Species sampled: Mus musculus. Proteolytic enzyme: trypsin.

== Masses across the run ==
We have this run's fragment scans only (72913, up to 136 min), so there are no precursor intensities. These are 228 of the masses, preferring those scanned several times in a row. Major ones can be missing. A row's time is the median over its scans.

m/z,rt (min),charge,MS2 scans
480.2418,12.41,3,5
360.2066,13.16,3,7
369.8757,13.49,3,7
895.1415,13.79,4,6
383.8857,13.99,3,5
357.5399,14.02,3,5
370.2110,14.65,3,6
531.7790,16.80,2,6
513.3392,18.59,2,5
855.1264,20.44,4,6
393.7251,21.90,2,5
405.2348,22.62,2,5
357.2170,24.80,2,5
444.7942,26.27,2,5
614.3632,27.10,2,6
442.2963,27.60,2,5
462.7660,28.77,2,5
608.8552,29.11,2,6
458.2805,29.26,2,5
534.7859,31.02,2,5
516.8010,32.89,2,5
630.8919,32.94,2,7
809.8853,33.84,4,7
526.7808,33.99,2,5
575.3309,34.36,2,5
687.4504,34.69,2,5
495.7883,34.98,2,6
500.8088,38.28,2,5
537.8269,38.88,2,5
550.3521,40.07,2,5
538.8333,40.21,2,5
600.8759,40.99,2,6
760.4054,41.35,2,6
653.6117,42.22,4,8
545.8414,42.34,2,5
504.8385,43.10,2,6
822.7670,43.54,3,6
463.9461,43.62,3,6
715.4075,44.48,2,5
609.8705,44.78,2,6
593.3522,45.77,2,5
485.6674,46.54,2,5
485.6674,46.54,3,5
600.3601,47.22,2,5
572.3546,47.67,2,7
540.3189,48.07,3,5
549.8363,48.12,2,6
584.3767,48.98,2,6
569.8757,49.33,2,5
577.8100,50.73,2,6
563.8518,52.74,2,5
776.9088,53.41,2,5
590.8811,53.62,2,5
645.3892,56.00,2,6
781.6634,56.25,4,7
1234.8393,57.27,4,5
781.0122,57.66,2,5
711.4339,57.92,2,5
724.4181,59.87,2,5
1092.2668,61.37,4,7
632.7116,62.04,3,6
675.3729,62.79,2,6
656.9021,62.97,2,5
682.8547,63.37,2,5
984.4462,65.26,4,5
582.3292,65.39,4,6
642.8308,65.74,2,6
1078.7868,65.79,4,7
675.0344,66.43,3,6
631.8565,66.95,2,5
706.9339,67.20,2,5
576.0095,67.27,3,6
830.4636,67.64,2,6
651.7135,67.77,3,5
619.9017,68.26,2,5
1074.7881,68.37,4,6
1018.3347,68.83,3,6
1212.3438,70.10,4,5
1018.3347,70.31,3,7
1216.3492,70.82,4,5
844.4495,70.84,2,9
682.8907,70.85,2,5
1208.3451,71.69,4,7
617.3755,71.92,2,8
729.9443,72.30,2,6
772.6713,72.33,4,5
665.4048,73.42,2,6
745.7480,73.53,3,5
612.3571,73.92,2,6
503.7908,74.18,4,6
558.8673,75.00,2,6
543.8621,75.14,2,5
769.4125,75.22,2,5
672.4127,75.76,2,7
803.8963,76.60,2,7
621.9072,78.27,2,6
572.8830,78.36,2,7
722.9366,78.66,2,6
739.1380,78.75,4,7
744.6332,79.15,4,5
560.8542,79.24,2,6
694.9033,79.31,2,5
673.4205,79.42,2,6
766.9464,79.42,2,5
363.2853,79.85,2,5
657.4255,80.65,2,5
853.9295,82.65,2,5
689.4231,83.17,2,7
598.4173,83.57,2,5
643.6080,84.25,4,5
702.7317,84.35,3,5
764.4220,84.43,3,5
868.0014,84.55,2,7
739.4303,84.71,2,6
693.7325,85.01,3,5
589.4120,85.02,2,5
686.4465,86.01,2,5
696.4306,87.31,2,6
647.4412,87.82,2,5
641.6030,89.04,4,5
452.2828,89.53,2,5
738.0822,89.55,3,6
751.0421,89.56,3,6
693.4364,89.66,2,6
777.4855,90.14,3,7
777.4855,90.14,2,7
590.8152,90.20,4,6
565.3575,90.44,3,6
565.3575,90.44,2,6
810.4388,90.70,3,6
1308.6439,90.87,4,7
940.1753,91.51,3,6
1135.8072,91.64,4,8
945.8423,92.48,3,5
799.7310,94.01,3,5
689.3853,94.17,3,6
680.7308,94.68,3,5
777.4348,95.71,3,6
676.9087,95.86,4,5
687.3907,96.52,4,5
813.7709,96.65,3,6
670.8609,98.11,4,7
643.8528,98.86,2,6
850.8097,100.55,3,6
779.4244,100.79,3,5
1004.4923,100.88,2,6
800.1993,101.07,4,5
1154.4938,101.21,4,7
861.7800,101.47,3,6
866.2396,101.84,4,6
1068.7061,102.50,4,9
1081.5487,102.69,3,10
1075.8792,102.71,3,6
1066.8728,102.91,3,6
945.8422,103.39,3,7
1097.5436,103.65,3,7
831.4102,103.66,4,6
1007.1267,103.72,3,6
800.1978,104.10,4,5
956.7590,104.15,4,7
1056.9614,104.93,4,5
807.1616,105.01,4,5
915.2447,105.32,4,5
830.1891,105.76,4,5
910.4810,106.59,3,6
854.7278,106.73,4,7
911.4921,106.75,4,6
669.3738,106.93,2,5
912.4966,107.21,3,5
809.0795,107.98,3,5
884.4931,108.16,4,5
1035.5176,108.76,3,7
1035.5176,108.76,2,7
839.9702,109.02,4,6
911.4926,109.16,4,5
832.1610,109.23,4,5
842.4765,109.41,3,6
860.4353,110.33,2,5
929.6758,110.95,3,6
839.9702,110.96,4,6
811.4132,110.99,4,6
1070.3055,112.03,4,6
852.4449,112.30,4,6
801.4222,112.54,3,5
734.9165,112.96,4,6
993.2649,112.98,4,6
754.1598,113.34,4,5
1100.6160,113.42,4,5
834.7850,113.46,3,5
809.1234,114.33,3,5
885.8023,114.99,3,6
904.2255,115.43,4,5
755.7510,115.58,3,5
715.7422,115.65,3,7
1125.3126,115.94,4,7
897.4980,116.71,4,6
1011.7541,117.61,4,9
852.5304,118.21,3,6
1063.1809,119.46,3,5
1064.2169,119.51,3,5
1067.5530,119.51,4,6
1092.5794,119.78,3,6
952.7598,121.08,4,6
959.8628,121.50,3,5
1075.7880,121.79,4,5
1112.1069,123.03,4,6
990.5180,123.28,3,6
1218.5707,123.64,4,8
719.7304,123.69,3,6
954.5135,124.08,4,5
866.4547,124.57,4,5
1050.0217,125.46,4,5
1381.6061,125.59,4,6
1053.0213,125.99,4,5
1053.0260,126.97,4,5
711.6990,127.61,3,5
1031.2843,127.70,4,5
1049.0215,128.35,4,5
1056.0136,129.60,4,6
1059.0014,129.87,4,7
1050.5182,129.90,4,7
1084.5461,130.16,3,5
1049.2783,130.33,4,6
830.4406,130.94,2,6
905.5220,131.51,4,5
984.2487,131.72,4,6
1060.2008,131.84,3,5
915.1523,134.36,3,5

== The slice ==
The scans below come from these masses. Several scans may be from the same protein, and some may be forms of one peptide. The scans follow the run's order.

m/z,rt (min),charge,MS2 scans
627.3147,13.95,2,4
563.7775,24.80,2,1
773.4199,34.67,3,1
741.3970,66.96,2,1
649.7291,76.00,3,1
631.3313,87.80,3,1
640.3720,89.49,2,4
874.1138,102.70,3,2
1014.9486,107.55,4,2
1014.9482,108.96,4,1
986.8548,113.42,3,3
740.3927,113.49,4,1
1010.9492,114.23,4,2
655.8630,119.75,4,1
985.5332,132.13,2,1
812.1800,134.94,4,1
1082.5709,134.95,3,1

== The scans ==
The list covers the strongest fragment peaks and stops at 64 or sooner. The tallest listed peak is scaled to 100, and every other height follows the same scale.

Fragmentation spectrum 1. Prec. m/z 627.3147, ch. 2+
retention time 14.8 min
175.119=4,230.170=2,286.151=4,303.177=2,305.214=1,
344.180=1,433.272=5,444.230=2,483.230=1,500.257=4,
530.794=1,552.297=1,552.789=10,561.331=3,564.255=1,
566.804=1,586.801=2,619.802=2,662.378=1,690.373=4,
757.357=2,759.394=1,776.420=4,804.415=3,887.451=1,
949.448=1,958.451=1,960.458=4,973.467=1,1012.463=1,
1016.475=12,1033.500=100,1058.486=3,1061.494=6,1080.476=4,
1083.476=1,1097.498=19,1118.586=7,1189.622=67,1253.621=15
Match: (+304.21)-QQENM(+15.99)QR
Probability: 90%
Source protein: Eukaryotic translation initiation factor 3 subunit H (Eif3h, Q91WK2)
Assignments: 175.119 -> y1 | 286.151 -> y2-NH3 | 303.177 -> y2 | 305.214 -> whole tag | 433.272 -> b1 | 500.257 -> y4-CH4SO | 561.331 -> b2 | 564.255 -> y4 | 662.378 -> a3 | 690.373 -> b3 | 757.357 -> y6-CH4SO | 776.420 -> a4 | 804.415 -> b4 | 887.451 -> b5-CH4SO | 1061.494 -> b6-H2O | 1253.621 -> precursor

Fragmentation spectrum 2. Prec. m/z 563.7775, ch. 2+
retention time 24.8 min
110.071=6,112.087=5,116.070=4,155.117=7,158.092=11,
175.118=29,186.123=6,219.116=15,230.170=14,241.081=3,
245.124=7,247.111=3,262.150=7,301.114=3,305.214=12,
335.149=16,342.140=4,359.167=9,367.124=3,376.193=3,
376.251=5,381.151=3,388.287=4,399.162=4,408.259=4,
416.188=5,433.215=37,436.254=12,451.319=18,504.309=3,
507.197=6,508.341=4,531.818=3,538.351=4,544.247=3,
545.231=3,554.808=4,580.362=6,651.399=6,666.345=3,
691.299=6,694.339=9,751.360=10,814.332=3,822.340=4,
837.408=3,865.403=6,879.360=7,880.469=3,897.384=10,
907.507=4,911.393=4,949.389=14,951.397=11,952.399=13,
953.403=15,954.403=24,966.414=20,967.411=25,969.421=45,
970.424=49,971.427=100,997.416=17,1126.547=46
Match: (+304.21)-MEEGNSR
Probability: 99%
Source protein: Serine incorporator 1 (Serinc1, Q9QZI8)
Assignments: 112.087 -> R-NH3 immonium | 158.092 -> y1-NH3 | 175.118 -> y1 | 245.124 -> y2-NH3 | 262.150 -> y2 | 301.114 -> EGN internal | 305.214 -> whole tag | 359.167 -> y3-NH3 | 376.193 -> y3 | 408.259 -> a1 | 416.188 -> y4-NH3 | 433.215 -> y4 | 436.254 -> b1 | 544.247 -> y5-H2O | 545.231 -> y5-NH3 | 666.345 -> a3 | 691.299 -> y6 | 694.339 -> b3 | 751.360 -> b4 | 837.408 -> a5 | 865.403 -> b5 | 1126.547 -> precursor

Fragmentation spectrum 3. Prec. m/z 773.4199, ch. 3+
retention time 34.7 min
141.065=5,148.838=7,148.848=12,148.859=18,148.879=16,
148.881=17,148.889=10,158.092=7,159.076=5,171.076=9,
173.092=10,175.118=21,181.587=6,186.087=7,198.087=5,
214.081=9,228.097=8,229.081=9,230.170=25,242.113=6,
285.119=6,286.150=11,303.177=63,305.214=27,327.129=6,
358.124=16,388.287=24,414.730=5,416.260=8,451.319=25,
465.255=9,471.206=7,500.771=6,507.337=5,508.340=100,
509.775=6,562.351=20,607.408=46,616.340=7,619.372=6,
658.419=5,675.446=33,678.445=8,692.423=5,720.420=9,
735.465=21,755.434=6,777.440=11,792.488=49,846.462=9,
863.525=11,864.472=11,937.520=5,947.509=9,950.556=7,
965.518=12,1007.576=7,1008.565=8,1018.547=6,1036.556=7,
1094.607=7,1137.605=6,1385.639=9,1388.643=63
Match: K(+304.21)EGTGSTATSSGSAGGAVGK(+304.21)
Probability: 98%
Source protein: Eukaryotic translation initiation factor 3 subunit H (Eif3h, Q91WK2)
Assignments: 141.065 -> GT-H2O internal | 159.076 -> GT internal | 173.092 -> TA internal | 186.087 -> AGG internal | 305.214 -> whole tag | 451.319 -> y1 | 508.340 -> y2 | 509.775 -> b8-H2O²⁺ | 562.351 -> b2 | 607.408 -> y3 | 619.372 -> b3 | 678.445 -> y4 | 692.423 -> a4 | 720.420 -> b4 | 735.465 -> y5 | 777.440 -> b5 | 792.488 -> y6 | 846.462 -> b6-H2O | 863.525 -> y7 | 864.472 -> b6 | 937.520 -> a7 | 947.509 -> b7-H2O | 950.556 -> y8 | 965.518 -> b7 | 1007.576 -> y9 | 1008.565 -> a8 | 1018.547 -> b8-H2O | 1036.556 -> b8 | 1094.607 -> y10 | 1137.605 -> b9

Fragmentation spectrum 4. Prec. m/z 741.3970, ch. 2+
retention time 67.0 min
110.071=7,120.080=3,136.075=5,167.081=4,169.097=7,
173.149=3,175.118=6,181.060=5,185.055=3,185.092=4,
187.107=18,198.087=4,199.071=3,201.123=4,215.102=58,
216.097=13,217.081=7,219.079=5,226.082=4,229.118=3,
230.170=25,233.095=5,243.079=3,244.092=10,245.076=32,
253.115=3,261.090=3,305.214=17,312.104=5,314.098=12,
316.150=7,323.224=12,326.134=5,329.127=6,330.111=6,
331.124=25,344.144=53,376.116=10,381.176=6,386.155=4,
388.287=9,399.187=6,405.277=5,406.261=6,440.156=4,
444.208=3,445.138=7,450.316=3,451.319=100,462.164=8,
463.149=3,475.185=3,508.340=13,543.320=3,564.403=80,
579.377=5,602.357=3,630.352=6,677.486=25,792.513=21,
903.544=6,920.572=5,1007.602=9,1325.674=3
Match: VDEMSQDIIK(+304.21)
Probability: 99%
Source protein: Eukaryotic translation initiation factor 3 subunit H (Eif3h, Q91WK2)
Assignments: 187.107 -> a2 | 198.087 -> SQ-H2O internal | 201.123 -> DI-CO internal | 215.102 -> b2 | 216.097 -> SQ internal | 217.081 -> DE-CO internal | 219.079 -> MS internal | 229.118 -> DI internal | 233.095 -> EM-CO internal | 243.079 -> EM-H2O internal | 244.092 -> QD internal | 245.076 -> DE internal | 261.090 -> EM internal | 305.214 -> whole tag | 316.150 -> a3 | 326.134 -> b3-H2O | 331.124 -> SQD internal | 344.144 -> b3 | 376.116 -> DEM internal | 444.208 -> SQDI internal | 451.319 -> y1 | 462.164 -> MSQD internal | 463.149 -> DEMS internal | 475.185 -> b4 | 564.403 -> y2 | 677.486 -> y3 | 792.513 -> y4 | 903.544 -> y5-NH3 | 920.572 -> y5 | 1007.602 -> y6

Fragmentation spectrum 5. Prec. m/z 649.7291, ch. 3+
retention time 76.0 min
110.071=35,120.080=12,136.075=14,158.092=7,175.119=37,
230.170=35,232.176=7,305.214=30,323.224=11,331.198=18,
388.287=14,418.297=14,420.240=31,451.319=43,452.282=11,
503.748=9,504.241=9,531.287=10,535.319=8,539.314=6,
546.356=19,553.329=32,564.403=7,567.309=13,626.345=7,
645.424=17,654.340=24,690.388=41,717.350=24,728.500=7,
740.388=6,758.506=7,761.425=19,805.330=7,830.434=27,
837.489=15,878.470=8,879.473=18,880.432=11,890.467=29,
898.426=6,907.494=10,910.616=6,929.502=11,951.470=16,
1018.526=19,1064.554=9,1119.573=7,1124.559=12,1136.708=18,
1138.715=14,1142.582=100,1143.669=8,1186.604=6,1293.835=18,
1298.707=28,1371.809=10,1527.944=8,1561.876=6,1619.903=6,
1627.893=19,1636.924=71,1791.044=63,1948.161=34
Match: (+304.21)-DFSPEALK(+304.21)K(+304.21)
Probability: 99%
Source protein: Eukaryotic translation initiation factor 3 subunit H (Eif3h, Q91WK2)
Assignments: 120.080 -> F immonium | 305.214 -> whole tag | 420.240 -> b1 | 451.319 -> y1 | 539.314 -> a2 | 567.309 -> b2 | 626.345 -> a3 | 654.340 -> b3 | 880.432 -> b5 | 951.470 -> b6 | 1064.554 -> b7 | 1293.835 -> y6 | 1527.944 -> y8

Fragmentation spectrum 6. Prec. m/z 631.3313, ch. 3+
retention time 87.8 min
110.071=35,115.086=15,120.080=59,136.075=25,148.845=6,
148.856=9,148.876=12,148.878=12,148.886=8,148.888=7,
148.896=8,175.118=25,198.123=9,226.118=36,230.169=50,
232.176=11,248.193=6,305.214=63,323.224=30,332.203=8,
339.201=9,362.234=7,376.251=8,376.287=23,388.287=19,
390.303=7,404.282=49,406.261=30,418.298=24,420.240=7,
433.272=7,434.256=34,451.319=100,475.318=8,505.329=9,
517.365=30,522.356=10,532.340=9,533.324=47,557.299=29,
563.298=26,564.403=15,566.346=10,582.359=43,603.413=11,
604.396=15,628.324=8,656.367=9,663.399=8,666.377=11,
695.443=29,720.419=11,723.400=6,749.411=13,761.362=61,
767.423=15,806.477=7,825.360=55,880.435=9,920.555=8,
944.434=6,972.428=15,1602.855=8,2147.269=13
Match: (+304.21)-EEM(+15.99)DFPQLMK(+304.21)
Probability: 99%
Source protein: Eukaryotic translation initiation factor 3 subunit D (Eif3d, O70194)
Assignments: 120.080 -> F immonium | 305.214 -> whole tag | 339.201 -> PQL internal | 406.261 -> a1 | 434.256 -> b1 | 451.319 -> y1 | 563.298 -> b2 | 582.359 -> y2 | 695.443 -> y3 | 761.362 -> b4-CH4SO | 806.477 -> y4-NH3 | 825.360 -> b4 | 920.555 -> y5 | 944.434 -> a5 | 972.428 -> b5

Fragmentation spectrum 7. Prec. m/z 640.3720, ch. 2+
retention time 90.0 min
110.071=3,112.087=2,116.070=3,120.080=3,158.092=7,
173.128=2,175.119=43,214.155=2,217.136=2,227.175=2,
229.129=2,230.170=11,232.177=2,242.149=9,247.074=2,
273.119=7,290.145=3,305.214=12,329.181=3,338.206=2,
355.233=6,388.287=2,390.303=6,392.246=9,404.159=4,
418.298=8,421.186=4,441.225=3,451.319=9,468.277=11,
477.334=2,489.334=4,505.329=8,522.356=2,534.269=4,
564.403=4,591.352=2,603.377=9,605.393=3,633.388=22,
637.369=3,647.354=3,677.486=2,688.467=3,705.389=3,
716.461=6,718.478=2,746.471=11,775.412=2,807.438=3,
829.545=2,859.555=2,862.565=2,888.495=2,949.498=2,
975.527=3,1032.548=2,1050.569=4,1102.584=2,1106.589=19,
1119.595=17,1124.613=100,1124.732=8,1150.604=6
Match: (+304.21)-SLQLLMDR
Probability: 99%
Source protein: Eukaryotic translation initiation factor 3 subunit H (Eif3h, Q91WK2)
Assignments: 112.087 -> R-NH3 immonium | 158.092 -> y1-NH3 | 175.119 -> y1 | 273.119 -> y2-NH3 | 290.145 -> y2 | 305.214 -> whole tag | 355.233 -> LQL internal | 392.246 -> b1 | 404.159 -> y3-NH3 | 421.186 -> y3 | 477.334 -> a2 | 505.329 -> b2 | 534.269 -> y4 | 605.393 -> a3 | 633.388 -> b3 | 647.354 -> y5 | 718.478 -> a4 | 746.471 -> b4 | 775.412 -> y6 | 859.555 -> b5 | 888.495 -> y7

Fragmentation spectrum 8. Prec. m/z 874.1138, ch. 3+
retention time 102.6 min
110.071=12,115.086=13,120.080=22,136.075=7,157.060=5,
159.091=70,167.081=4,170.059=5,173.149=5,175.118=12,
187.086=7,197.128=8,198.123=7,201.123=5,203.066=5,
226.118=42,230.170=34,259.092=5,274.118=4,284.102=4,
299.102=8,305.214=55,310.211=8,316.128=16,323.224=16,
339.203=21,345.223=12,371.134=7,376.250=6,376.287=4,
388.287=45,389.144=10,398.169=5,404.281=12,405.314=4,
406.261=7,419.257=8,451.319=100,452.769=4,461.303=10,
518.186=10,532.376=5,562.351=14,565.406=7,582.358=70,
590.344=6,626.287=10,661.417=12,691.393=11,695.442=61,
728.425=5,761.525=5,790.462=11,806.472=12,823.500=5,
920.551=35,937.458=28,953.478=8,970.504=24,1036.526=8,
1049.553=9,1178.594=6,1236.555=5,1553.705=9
Compared with scan 6, this peptide measures about 728.35 Da heavier. The peaks in common include scan 6's y1, y2, y3 and y5. Shifted by that mass: that scan's b4 to 1553.705 (b10 here).
Match: SDWEVK(+304.21)EEMDFPQLMK(+304.21)
Probability: 99%
Source protein: Eukaryotic translation initiation factor 3 subunit D (Eif3d, O70194)
Assignments: 120.080 -> F immonium | 159.091 -> W immonium | 198.123 -> PQ-CO internal | 203.066 -> b2 | 226.118 -> PQ internal | 259.092 -> EE internal | 305.214 -> whole tag | 316.128 -> WE internal | 339.203 -> PQL internal | 371.134 -> b3-H2O | 389.144 -> b3 | 451.319 -> y1 | 518.186 -> b4 | 532.376 -> VK(+304.21) internal | 562.351 -> K(+304.21)E internal | 582.358 -> y2 | 661.417 -> EVK(+304.21) internal | 691.393 -> K(+304.21)EE internal | 695.442 -> y3 | 790.462 -> EVK(+304.21)E internal | 806.472 -> y4-NH3 | 823.500 -> y4 | 920.551 -> y5 | 1049.553 -> b6 | 1178.594 -> b7 | 1553.705 -> b10

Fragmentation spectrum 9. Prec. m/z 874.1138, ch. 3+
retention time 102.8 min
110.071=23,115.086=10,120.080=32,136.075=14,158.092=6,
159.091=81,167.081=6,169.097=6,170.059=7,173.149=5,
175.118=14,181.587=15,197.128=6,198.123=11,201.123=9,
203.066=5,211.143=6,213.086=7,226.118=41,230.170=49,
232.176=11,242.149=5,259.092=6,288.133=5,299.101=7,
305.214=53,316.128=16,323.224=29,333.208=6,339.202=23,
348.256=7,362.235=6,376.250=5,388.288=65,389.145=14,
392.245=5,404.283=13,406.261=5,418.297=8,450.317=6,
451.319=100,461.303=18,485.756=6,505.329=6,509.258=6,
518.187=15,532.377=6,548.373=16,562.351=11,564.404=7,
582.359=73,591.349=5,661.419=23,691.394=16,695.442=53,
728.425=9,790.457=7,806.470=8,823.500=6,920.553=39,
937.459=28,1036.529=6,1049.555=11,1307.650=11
Same precursor as scan 8 and at about the same time. The peaks in common include scan 8's b3, b4, b6, y1, y2, y3, y4 and y5.
Match: SDWEVK(+304.21)EEMDFPQLMK(+304.21)
Probability: 99%
Source protein: Eukaryotic translation initiation factor 3 subunit D (Eif3d, O70194)
Assignments: 120.080 -> F immonium | 159.091 -> W immonium | 203.066 -> b2 | 305.214 -> whole tag | 339.202 -> PQL internal | 389.145 -> b3 | 451.319 -> y1 | 518.187 -> b4 | 582.359 -> y2 | 661.419 -> EVK(+304.21) internal | 691.394 -> K(+304.21)EE internal | 695.442 -> y3 | 790.457 -> EVK(+304.21)E internal | 806.470 -> y4-NH3 | 823.500 -> y4 | 920.553 -> y5 | 1049.555 -> b6 | 1307.650 -> b8

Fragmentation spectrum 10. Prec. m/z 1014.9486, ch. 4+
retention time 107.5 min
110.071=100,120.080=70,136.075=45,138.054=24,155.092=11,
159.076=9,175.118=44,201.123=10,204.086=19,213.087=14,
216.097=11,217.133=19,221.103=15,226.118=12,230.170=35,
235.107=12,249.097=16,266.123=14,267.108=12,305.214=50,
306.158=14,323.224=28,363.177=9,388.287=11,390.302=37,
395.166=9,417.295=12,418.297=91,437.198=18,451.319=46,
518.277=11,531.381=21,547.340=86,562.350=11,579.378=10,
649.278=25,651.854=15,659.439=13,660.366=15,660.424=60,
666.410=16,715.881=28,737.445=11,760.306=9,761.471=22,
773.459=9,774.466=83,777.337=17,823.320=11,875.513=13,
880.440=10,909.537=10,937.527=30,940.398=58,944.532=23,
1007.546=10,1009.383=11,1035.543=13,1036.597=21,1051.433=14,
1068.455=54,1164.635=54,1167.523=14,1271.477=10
Match: (+304.21)-LEITNC(+57.02)FPFPQHTEDDADFDEVQYQM(+15.99)EMMR
Probability: 85%
Source protein: Eukaryotic translation initiation factor 3 subunit H (Eif3h, Q91WK2)
Assignments: 110.071 -> H immonium | 120.080 -> F immonium | 136.075 -> Y immonium | 175.118 -> y1 | 305.214 -> whole tag | 306.158 -> y2 | 363.177 -> PQH internal | 390.302 -> a1 | 418.297 -> b1 | 437.198 -> y3 | 547.340 -> b2 | 649.278 -> y5-CH4SO | 660.424 -> b3 | 761.471 -> b4 | 777.337 -> y6-CH4SO | 823.320 -> y6-H2O | 875.513 -> b5 | 940.398 -> y7-CH4SO | 1007.546 -> a6 | 1035.543 -> b6 | 1068.455 -> y8-CH4SO | 1167.523 -> y9-CH4SO
Likely interfering peptide: (+304.21)-ILQDYVEHQVDDEMMSAASQK(+304.21) [z=3] - 451.319 -> y1 | 531.381 -> b2 | 579.378 -> y2 | 659.439 -> b3 | 666.410 -> y3 | 737.445 -> y4 | 774.466 -> b4 | 937.527 -> b5 | 1036.597 -> b6

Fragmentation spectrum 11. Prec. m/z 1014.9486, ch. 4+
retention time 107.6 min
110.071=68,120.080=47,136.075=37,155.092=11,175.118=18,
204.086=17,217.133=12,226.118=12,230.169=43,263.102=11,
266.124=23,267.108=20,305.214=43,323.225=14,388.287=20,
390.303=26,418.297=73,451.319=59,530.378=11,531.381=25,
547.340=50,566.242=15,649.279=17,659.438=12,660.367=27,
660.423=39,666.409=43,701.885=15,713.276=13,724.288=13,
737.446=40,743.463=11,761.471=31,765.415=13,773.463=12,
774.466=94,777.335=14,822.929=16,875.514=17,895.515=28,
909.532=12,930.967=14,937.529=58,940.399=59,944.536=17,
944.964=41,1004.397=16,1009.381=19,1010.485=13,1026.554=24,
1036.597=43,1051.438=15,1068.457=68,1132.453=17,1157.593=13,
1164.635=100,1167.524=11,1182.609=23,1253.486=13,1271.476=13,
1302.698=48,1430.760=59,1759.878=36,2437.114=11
The same precursor as scan 10 and at about the same time. The peaks in common include that scan's b1, b2, b3, b4, b5 and y1.
Match: (+304.21)-LEITNC(+57.02)FPFPQHTEDDADFDEVQYQM(+15.99)EMMR
Probability: 70%
Competing matches: (+304.21)-LEITNC(+57.02)FPFPQHTEDDADFDEVQYQMEM(+15.99)MR (10%); (+304.21)-LEITNC(+57.02)FPFPQHTEDDADFDEVQYQMEMM(+15.99)R (10%)
Same sequence; the site is what is uncertain.
Source protein: Eukaryotic translation initiation factor 3 subunit H (Eif3h, Q91WK2)
Assignments under the best match: 110.071 -> H immonium | 120.080 -> F immonium | 136.075 -> Y immonium | 175.118 -> y1 | 305.214 -> whole tag | 390.303 -> a1 | 418.297 -> b1 | 547.340 -> b2 | 566.242 -> y4 | 649.279 -> y5-CH4SO | 660.423 -> b3 | 713.276 -> y5 | 743.463 -> b4-H2O | 761.471 -> b4 | 777.335 -> y6-CH4SO | 875.514 -> b5 | 940.399 -> y7-CH4SO | 1004.397 -> y7 | 1068.457 -> y8-CH4SO | 1132.453 -> y8 | 1167.524 -> y9-CH4SO | 1182.609 -> b7
Likely interfering peptide: (+304.21)-ILQDYVEHQVDDEMMSAASQK(+304.21) [z=3] - 451.319 -> y1 | 531.381 -> b2 | 659.438 -> b3 | 666.409 -> y3 | 737.446 -> y4 | 774.466 -> b4 | 895.515 -> y6 | 937.529 -> b5 | 1026.554 -> y7 | 1036.597 -> b6 | 1157.593 -> y8 | 1302.698 -> b8 | 1430.760 -> b9 | 1759.878 -> b12

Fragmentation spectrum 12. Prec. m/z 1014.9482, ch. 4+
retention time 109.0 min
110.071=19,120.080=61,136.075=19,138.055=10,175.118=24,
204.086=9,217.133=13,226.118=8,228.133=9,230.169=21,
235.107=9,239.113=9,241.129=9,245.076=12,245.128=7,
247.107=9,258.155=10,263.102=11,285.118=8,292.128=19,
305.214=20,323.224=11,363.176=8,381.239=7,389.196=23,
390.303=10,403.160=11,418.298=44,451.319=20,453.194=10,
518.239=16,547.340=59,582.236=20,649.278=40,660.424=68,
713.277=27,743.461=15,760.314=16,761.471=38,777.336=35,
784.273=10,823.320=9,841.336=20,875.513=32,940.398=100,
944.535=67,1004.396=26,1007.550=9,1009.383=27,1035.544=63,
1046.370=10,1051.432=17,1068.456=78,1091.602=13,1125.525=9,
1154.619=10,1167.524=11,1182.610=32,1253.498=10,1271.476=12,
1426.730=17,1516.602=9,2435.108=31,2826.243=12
The same precursor as scan 10. A modification may sit on another residue here, which would move the fragments between the two sites. Recurring here: that scan's b1, b2, b3, b4, b5, b6 and y1.
Match: (+304.21)-LEITNC(+57.02)FPFPQHTEDDADFDEVQYQMEMM(+15.99)R
Probability: 60%
Competing matches: (+304.21)-LEITNC(+57.02)FPFPQHTEDDADFDEVQYQMEM(+15.99)MR (40%)
Same sequence; the site is what is uncertain.
Source protein: Eukaryotic translation initiation factor 3 subunit H (Eif3h, Q91WK2)
Assignments under the best match: 110.071 -> H immonium | 120.080 -> F immonium | 136.075 -> Y immonium | 175.118 -> y1 | 217.133 -> FP-CO internal | 226.118 -> PQ internal | 228.133 -> VQ internal | 235.107 -> DF-CO internal | 239.113 -> HT internal | 245.076 -> ED internal | 245.128 -> FP internal | 258.155 -> y2-CH4SO | 263.102 -> DF internal | 292.128 -> QY internal | 305.214 -> whole tag | 363.176 -> PQH internal | 389.196 -> y3-CH4SO | 390.303 -> a1 | 418.298 -> b1 | 453.194 -> y3 | 518.239 -> y4-CH4SO | 547.340 -> b2 | 582.236 -> y4 | 649.278 -> y5-CH4SO | 660.424 -> b3 | 713.277 -> y5 | 743.461 -> b4-H2O | 761.471 -> b4 | 777.336 -> y6-CH4SO | 823.320 -> y6-H2O | 841.336 -> y6 | 875.513 -> b5 | 940.398 -> y7-CH4SO | 1004.396 -> y7 | 1007.550 -> a6 | 1035.544 -> b6 | 1068.456 -> y8-CH4SO | 1154.619 -> a7 | 1167.524 -> y9-CH4SO | 1182.610 -> b7 | 1426.730 -> b9 | 2435.108 -> b18 | 2826.243 -> b21

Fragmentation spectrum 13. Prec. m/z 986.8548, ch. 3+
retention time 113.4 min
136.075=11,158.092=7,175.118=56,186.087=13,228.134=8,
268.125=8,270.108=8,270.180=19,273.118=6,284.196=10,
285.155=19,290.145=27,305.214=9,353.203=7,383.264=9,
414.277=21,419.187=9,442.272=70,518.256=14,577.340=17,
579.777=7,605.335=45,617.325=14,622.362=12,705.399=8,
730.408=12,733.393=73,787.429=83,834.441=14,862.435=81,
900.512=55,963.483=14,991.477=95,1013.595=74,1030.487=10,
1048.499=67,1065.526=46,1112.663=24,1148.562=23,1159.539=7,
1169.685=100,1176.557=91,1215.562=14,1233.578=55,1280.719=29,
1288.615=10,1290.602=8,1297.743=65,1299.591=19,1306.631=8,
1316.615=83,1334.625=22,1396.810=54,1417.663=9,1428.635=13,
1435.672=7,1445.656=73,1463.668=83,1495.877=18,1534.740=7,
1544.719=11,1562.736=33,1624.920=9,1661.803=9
Match: (+304.21)-HYQEEGQGTEVVQGVLLGLVVEDR
Probability: 99%
Source protein: Eukaryotic translation initiation factor 3 subunit H (Eif3h, Q91WK2)
Assignments: 136.075 -> Y immonium | 158.092 -> y1-NH3 | 175.118 -> y1 | 186.087 -> GQ internal | 228.134 -> VQ internal | 270.180 -> GVL internal | 273.118 -> y2-NH3 | 284.196 -> LLG internal | 285.155 -> VQG internal | 290.145 -> y2 | 305.214 -> whole tag | 383.264 -> GVLL internal | 414.277 -> a1 | 419.187 -> y3 | 442.272 -> b1 | 518.256 -> y4 | 577.340 -> a2 | 579.777 -> b7-H2O²⁺ | 605.335 -> b2 | 617.325 -> y5 | 705.399 -> a3 | 730.408 -> y6 | 733.393 -> b3 | 787.429 -> y7 | 834.441 -> a4 | 862.435 -> b4 | 900.512 -> y8 | 963.483 -> a5 | 991.477 -> b5 | 1013.595 -> y9 | 1030.487 -> b6-H2O | 1048.499 -> b6 | 1112.663 -> y10 | 1148.562 -> a7 | 1159.539 -> b7-NH3 | 1169.685 -> y11 | 1176.557 -> b7 | 1215.562 -> b8-H2O | 1233.578 -> b8 | 1280.719 -> y12-NH3 | 1297.743 -> y12 | 1306.631 -> a9 | 1316.615 -> b9-H2O | 1334.625 -> b9 | 1396.810 -> y13 | 1435.672 -> a10 | 1445.656 -> b10-H2O | 1463.668 -> b10 | 1495.877 -> y14 | 1534.740 -> a11 | 1544.719 -> b11-H2O | 1562.736 -> b11 | 1624.920 -> y15 | 1661.803 -> b12

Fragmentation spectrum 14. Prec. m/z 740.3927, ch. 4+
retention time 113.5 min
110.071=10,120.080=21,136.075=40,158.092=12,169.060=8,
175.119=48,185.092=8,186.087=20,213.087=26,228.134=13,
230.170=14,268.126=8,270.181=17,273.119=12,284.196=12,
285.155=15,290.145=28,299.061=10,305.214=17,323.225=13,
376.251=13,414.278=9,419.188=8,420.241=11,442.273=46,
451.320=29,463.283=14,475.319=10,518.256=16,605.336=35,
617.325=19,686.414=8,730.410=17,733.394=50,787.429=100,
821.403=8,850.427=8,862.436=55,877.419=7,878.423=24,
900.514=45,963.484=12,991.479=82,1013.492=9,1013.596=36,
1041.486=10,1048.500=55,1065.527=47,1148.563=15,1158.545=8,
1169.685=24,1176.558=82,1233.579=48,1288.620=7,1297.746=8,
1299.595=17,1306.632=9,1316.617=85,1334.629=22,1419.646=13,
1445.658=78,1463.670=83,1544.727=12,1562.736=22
Same neutral mass as scan 13, in a different charge state and at about the same time. Recurring here: scan 13's y4, y5, y6, y7, y8, y9, y11 and y12.
Match: (+304.21)-HYQEEGQGTEVVQGVLLGLVVEDR
Probability: 99%
Source protein: Eukaryotic translation initiation factor 3 subunit H (Eif3h, Q91WK2)
Assignments: 110.071 -> H immonium | 136.075 -> Y immonium | 158.092 -> y1-NH3 | 175.119 -> y1 | 186.087 -> GQ internal | 228.134 -> VQ internal | 270.181 -> GVL internal | 273.119 -> y2-NH3 | 284.196 -> LLG internal | 285.155 -> VQG internal | 290.145 -> y2 | 305.214 -> whole tag | 414.278 -> a1 | 419.188 -> y3 | 442.273 -> b1 | 518.256 -> y4 | 605.336 -> b2 | 617.325 -> y5 | 730.410 -> y6 | 733.394 -> b3 | 787.429 -> y7 | 862.436 -> b4 | 900.514 -> y8 | 963.484 -> a5 | 991.479 -> b5 | 1013.596 -> y9 | 1048.500 -> b6 | 1148.563 -> a7 | 1158.545 -> b7-H2O | 1169.685 -> y11 | 1176.558 -> b7 | 1233.579 -> b8 | 1297.746 -> y12 | 1306.632 -> a9 | 1316.617 -> b9-H2O | 1334.629 -> b9 | 1445.658 -> b10-H2O | 1463.670 -> b10 | 1544.727 -> b11-H2O | 1562.736 -> b11

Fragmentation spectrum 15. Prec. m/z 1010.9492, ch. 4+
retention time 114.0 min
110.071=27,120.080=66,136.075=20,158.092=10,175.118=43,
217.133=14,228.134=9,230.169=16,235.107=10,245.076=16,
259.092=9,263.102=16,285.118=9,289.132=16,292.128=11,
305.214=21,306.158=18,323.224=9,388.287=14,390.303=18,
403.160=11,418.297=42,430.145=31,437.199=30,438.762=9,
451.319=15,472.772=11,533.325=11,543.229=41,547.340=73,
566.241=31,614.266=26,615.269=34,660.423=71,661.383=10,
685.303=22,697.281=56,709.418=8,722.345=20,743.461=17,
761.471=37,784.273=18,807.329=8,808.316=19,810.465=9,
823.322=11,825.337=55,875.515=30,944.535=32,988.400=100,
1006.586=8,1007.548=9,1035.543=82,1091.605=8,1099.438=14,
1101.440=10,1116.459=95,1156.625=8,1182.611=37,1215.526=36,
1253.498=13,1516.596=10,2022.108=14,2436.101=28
Against scan 10, this peptide measures about 16.00 Da lighter. The peaks in common include that scan's b2, b3, b4, b5, b6, y1, y2 and y3.
Match: (+304.21)-LEITNC(+57.02)FPFPQHTEDDADFDEVQYQMEMMR
Probability: 99%
Source protein: Eukaryotic translation initiation factor 3 subunit H (Eif3h, Q91WK2)
Assignments: 110.071 -> H immonium | 120.080 -> F immonium | 136.075 -> Y immonium | 158.092 -> y1-NH3 | 175.118 -> y1 | 228.134 -> VQ internal | 235.107 -> DF-CO internal | 245.076 -> ED internal | 263.102 -> DF internal | 289.132 -> y2-NH3 | 292.128 -> QY internal | 305.214 -> whole tag | 306.158 -> y2 | 390.303 -> a1 | 418.297 -> b1 | 437.199 -> y3 | 547.340 -> b2 | 566.241 -> y4 | 660.423 -> b3 | 697.281 -> y5 | 743.461 -> b4-H2O | 761.471 -> b4 | 807.329 -> y6-H2O | 808.316 -> y6-NH3 | 825.337 -> y6 | 875.515 -> b5 | 988.400 -> y7 | 1007.548 -> a6 | 1035.543 -> b6 | 1099.438 -> y8-NH3 | 1116.459 -> y8 | 1182.611 -> b7 | 1215.526 -> y9

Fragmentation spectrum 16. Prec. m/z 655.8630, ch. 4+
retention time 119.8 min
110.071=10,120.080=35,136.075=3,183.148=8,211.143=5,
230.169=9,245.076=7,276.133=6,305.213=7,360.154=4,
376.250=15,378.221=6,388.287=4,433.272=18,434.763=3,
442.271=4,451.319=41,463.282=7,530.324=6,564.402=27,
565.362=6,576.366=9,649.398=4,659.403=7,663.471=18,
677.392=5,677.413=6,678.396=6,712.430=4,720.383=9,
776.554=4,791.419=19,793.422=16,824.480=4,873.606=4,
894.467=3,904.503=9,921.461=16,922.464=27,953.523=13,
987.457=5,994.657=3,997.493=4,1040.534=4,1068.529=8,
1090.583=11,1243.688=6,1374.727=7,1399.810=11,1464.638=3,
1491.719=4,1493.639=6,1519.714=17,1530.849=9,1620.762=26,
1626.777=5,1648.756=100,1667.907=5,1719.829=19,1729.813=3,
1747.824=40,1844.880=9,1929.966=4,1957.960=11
Match: (+304.21)-ASITFEHMFEEVPIVIK(+304.21) with a sodium ion in place of a proton (+21.982 Da); the site is not settled
Probability: 90%
Source protein: Eukaryotic translation initiation factor 3 subunit H (Eif3h, Q91WK2)
Assignments: 110.071 -> H immonium | 120.080 -> F immonium | 183.148 -> PI-CO internal | 211.143 -> PI internal | 305.213 -> whole tag | 376.250 -> b1 | 451.319 -> y1 | 463.282 -> b2 | 564.402 -> y2 | 576.366 -> b3 | 659.403 -> b4-H2O | 663.471 -> y3 | 677.413 -> b4 | 776.554 -> y4 | 824.480 -> b5 | 873.606 -> y5 | 953.523 -> b6 | 1090.583 -> b7 | 1399.810 -> y9 | 1530.849 -> y10 | 1620.762 -> a11 | 1648.756 -> b11 | 1667.907 -> y11 | 1719.829 -> a12 | 1729.813 -> b12-H2O | 1747.824 -> b12 | 1844.880 -> b13 | 1929.966 -> a14 | 1957.960 -> b14

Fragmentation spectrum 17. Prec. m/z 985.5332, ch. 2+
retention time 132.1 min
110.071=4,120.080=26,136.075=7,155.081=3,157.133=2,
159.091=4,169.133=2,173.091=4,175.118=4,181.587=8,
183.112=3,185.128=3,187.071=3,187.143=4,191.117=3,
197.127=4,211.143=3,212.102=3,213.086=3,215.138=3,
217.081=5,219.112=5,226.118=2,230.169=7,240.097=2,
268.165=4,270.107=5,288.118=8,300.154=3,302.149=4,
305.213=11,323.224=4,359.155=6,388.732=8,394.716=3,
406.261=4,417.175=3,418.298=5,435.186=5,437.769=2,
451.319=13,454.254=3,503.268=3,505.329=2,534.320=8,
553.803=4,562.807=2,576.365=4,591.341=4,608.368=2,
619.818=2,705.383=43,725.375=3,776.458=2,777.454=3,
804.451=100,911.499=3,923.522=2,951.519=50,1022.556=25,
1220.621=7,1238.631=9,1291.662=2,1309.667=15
Match: (+304.21)-TQGNVFATDAILATLM
Probability: 99%
Source protein: Eukaryotic translation initiation factor 3 subunit D (Eif3d, O70194)
Assignments: 120.080 -> F immonium | 155.081 -> AT-H2O internal | 157.133 -> AI-CO internal | 173.091 -> AT internal | 185.128 -> AI internal | 187.071 -> DA internal | 187.143 -> TL-CO internal | 191.117 -> FA-CO internal | 197.127 -> TL-H2O internal | 215.138 -> TL internal | 217.081 -> TD internal | 219.112 -> FA internal | 270.107 -> ATD-H2O internal | 288.118 -> ATD internal | 300.154 -> DAI internal | 305.213 -> whole tag | 359.155 -> ATDA internal | 406.261 -> b1 | 435.186 -> FATD internal | 534.320 -> b2 | 591.341 -> b3 | 705.383 -> b4 | 776.458 -> a5 | 804.451 -> b5 | 923.522 -> a6 | 951.519 -> b6 | 1022.556 -> b7 | 1220.621 -> b9-H2O | 1238.631 -> b9 | 1291.662 -> b10-H2O | 1309.667 -> b10

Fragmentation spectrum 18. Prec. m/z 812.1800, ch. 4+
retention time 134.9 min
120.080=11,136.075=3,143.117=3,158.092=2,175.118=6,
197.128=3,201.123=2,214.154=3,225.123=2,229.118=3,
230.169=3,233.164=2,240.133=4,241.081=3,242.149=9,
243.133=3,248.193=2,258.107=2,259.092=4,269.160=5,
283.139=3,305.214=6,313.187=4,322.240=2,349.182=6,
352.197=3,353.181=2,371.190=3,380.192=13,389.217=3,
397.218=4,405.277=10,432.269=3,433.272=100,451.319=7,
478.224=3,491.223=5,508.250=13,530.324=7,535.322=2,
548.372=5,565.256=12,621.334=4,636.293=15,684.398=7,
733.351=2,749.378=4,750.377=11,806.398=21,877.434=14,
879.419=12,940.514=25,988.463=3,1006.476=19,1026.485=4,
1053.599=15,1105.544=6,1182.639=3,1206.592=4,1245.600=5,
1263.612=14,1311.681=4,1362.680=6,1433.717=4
Match: (+304.21)-QPPGQQLEEFLQLAVGTVEAGLASESSR
Probability: 99%
Source protein: MMS19 nucleotide excision repair protein homolog (Mms19, Q9D071)
Assignments: 120.080 -> F immonium | 158.092 -> y1-NH3 | 175.118 -> y1 | 201.123 -> TV internal | 214.154 -> QL-CO internal | 225.123 -> LE-H2O internal | 229.118 -> VE internal | 241.081 -> EE-H2O internal | 242.149 -> QL internal | 243.133 -> LE internal | 258.107 -> EAG internal | 259.092 -> EE internal | 283.139 -> PGQ internal | 305.214 -> whole tag | 313.187 -> QLA internal | 349.182 -> y3 | 353.181 -> QLE-H2O internal | 371.190 -> QLE internal | 380.192 -> PPGQ internal | 389.217 -> FLQ internal | 405.277 -> a1 | 433.272 -> b1 | 478.224 -> y4 | 508.250 -> PPGQQ internal | 530.324 -> b2 | 565.256 -> y5 | 621.334 -> PPGQQL internal | 636.293 -> y6 | 684.398 -> b4 | 749.378 -> y7 | 806.398 -> y8 | 877.434 -> y9 | 940.514 -> b6 | 988.463 -> y10-H2O | 1006.476 -> y10 | 1053.599 -> b7 | 1105.544 -> y11 | 1182.639 -> b8 | 1206.592 -> y12 | 1245.600 -> y13-H2O | 1263.612 -> y13 | 1311.681 -> b9 | 1362.680 -> y14 | 1433.717 -> y15

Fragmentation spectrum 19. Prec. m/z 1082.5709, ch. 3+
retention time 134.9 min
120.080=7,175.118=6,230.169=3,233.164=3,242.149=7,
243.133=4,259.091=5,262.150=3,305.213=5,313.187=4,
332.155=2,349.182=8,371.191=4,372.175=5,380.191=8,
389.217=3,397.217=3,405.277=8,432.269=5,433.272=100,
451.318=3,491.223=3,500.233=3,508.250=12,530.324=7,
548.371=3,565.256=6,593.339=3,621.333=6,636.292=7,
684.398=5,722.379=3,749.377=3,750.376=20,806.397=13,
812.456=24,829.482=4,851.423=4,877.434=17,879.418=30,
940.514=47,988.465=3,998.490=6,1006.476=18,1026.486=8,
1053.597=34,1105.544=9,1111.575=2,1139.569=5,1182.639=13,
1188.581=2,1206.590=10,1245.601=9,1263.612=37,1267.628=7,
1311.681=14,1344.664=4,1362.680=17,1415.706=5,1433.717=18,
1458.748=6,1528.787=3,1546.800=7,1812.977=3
Same neutral mass as scan 18, at another charge and at about the same time. The peaks in common include scan 18's y8, y9, y10, y11, y12, y13, y14 and y15.
Match: (+304.21)-QPPGQQLEEFLQLAVGTVEAGLASESSR
Probability: 99%
Source protein: MMS19 nucleotide excision repair protein homolog (Mms19, Q9D071)
Assignments: 120.080 -> F immonium | 175.118 -> y1 | 242.149 -> QL internal | 243.133 -> LE internal | 259.091 -> EE internal | 262.150 -> y2 | 305.213 -> whole tag | 313.187 -> QLA internal | 332.155 -> y3-NH3 | 349.182 -> y3 | 371.191 -> QLE internal | 372.175 -> LEE internal | 380.191 -> PPGQ internal | 389.217 -> FLQ internal | 405.277 -> a1 | 433.272 -> b1 | 500.233 -> QLEE internal | 508.250 -> PPGQQ internal | 530.324 -> b2 | 565.256 -> y5 | 621.333 -> PPGQQL internal | 636.292 -> y6 | 684.398 -> b4 | 749.377 -> y7 | 806.397 -> y8 | 812.456 -> b5 | 877.434 -> y9 | 940.514 -> b6 | 988.465 -> y10-H2O | 1006.476 -> y10 | 1053.597 -> b7 | 1105.544 -> y11 | 1182.639 -> b8 | 1188.581 -> y12-H2O | 1206.590 -> y12 | 1245.601 -> y13-H2O | 1263.612 -> y13 | 1311.681 -> b9 | 1344.664 -> y14-H2O | 1362.680 -> y14 | 1415.706 -> y15-H2O | 1433.717 -> y15 | 1458.748 -> b10 | 1528.787 -> y16-H2O | 1546.800 -> y16 | 1812.977 -> b13

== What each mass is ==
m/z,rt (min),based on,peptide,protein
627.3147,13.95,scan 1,(+304.21)-QQENM(+15.99)QR,Eif3h
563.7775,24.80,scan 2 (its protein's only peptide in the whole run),(+304.21)-MEEGNSR,Serinc1 (rests on one peptide)
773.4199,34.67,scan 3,K(+304.21)EGTGSTATSSGSAGGAVGK(+304.21),Eif3h
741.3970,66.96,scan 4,VDEMSQDIIK(+304.21),Eif3h
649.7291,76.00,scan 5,(+304.21)-DFSPEALK(+304.21)K(+304.21),Eif3h
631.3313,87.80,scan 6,(+304.21)-EEM(+15.99)DFPQLMK(+304.21),Eif3d
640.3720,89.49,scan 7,(+304.21)-SLQLLMDR,Eif3h
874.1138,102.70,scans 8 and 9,SDWEVK(+304.21)EEMDFPQLMK(+304.21),Eif3d
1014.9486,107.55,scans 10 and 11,(+304.21)-LEITNC(+57.02)FPFPQHTEDDADFDEVQYQM(+15.99)EMMR,Eif3h
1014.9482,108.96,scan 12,(+304.21)-LEITNC(+57.02)FPFPQHTEDDADFDEVQYQMEMM(+15.99)R (site uncertain),Eif3h
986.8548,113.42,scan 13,(+304.21)-HYQEEGQGTEVVQGVLLGLVVEDR,Eif3h
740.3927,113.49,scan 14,(+304.21)-HYQEEGQGTEVVQGVLLGLVVEDR,Eif3h
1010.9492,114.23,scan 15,(+304.21)-LEITNC(+57.02)FPFPQHTEDDADFDEVQYQMEMMR,Eif3h
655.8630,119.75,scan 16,"(+304.21)-ASITFEHMFEEVPIVIK(+304.21), carrying a sodium ion in place of a proton (+21.982 Da) at an undetermined site",Eif3h
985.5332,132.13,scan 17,(+304.21)-TQGNVFATDAILATLM,Eif3d
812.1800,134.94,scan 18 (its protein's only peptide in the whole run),(+304.21)-QPPGQQLEEFLQLAVGTVEAGLASESSR,Mms19 (rests on one peptide)
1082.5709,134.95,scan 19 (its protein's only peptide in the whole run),(+304.21)-QPPGQQLEEFLQLAVGTVEAGLASESSR,Mms19 (rests on one peptide)

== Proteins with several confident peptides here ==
- Scans 1, 3, 4, 5, 7, 10, 11, 12, 13, 14, 15 and 16: 8 peptides of Eukaryotic translation initiation factor 3 subunit H (Eif3h, Q91WK2). These scans cover residues 5-24, 52-105, 181-206, 242-259 and 282-288 of its 352 residues.
- Scans 6, 8, 9 and 17: 3 peptides of Eukaryotic translation initiation factor 3 subunit D (Eif3d, O70194). These scans cover residues 166-181 and 241-256 of its 548 residues.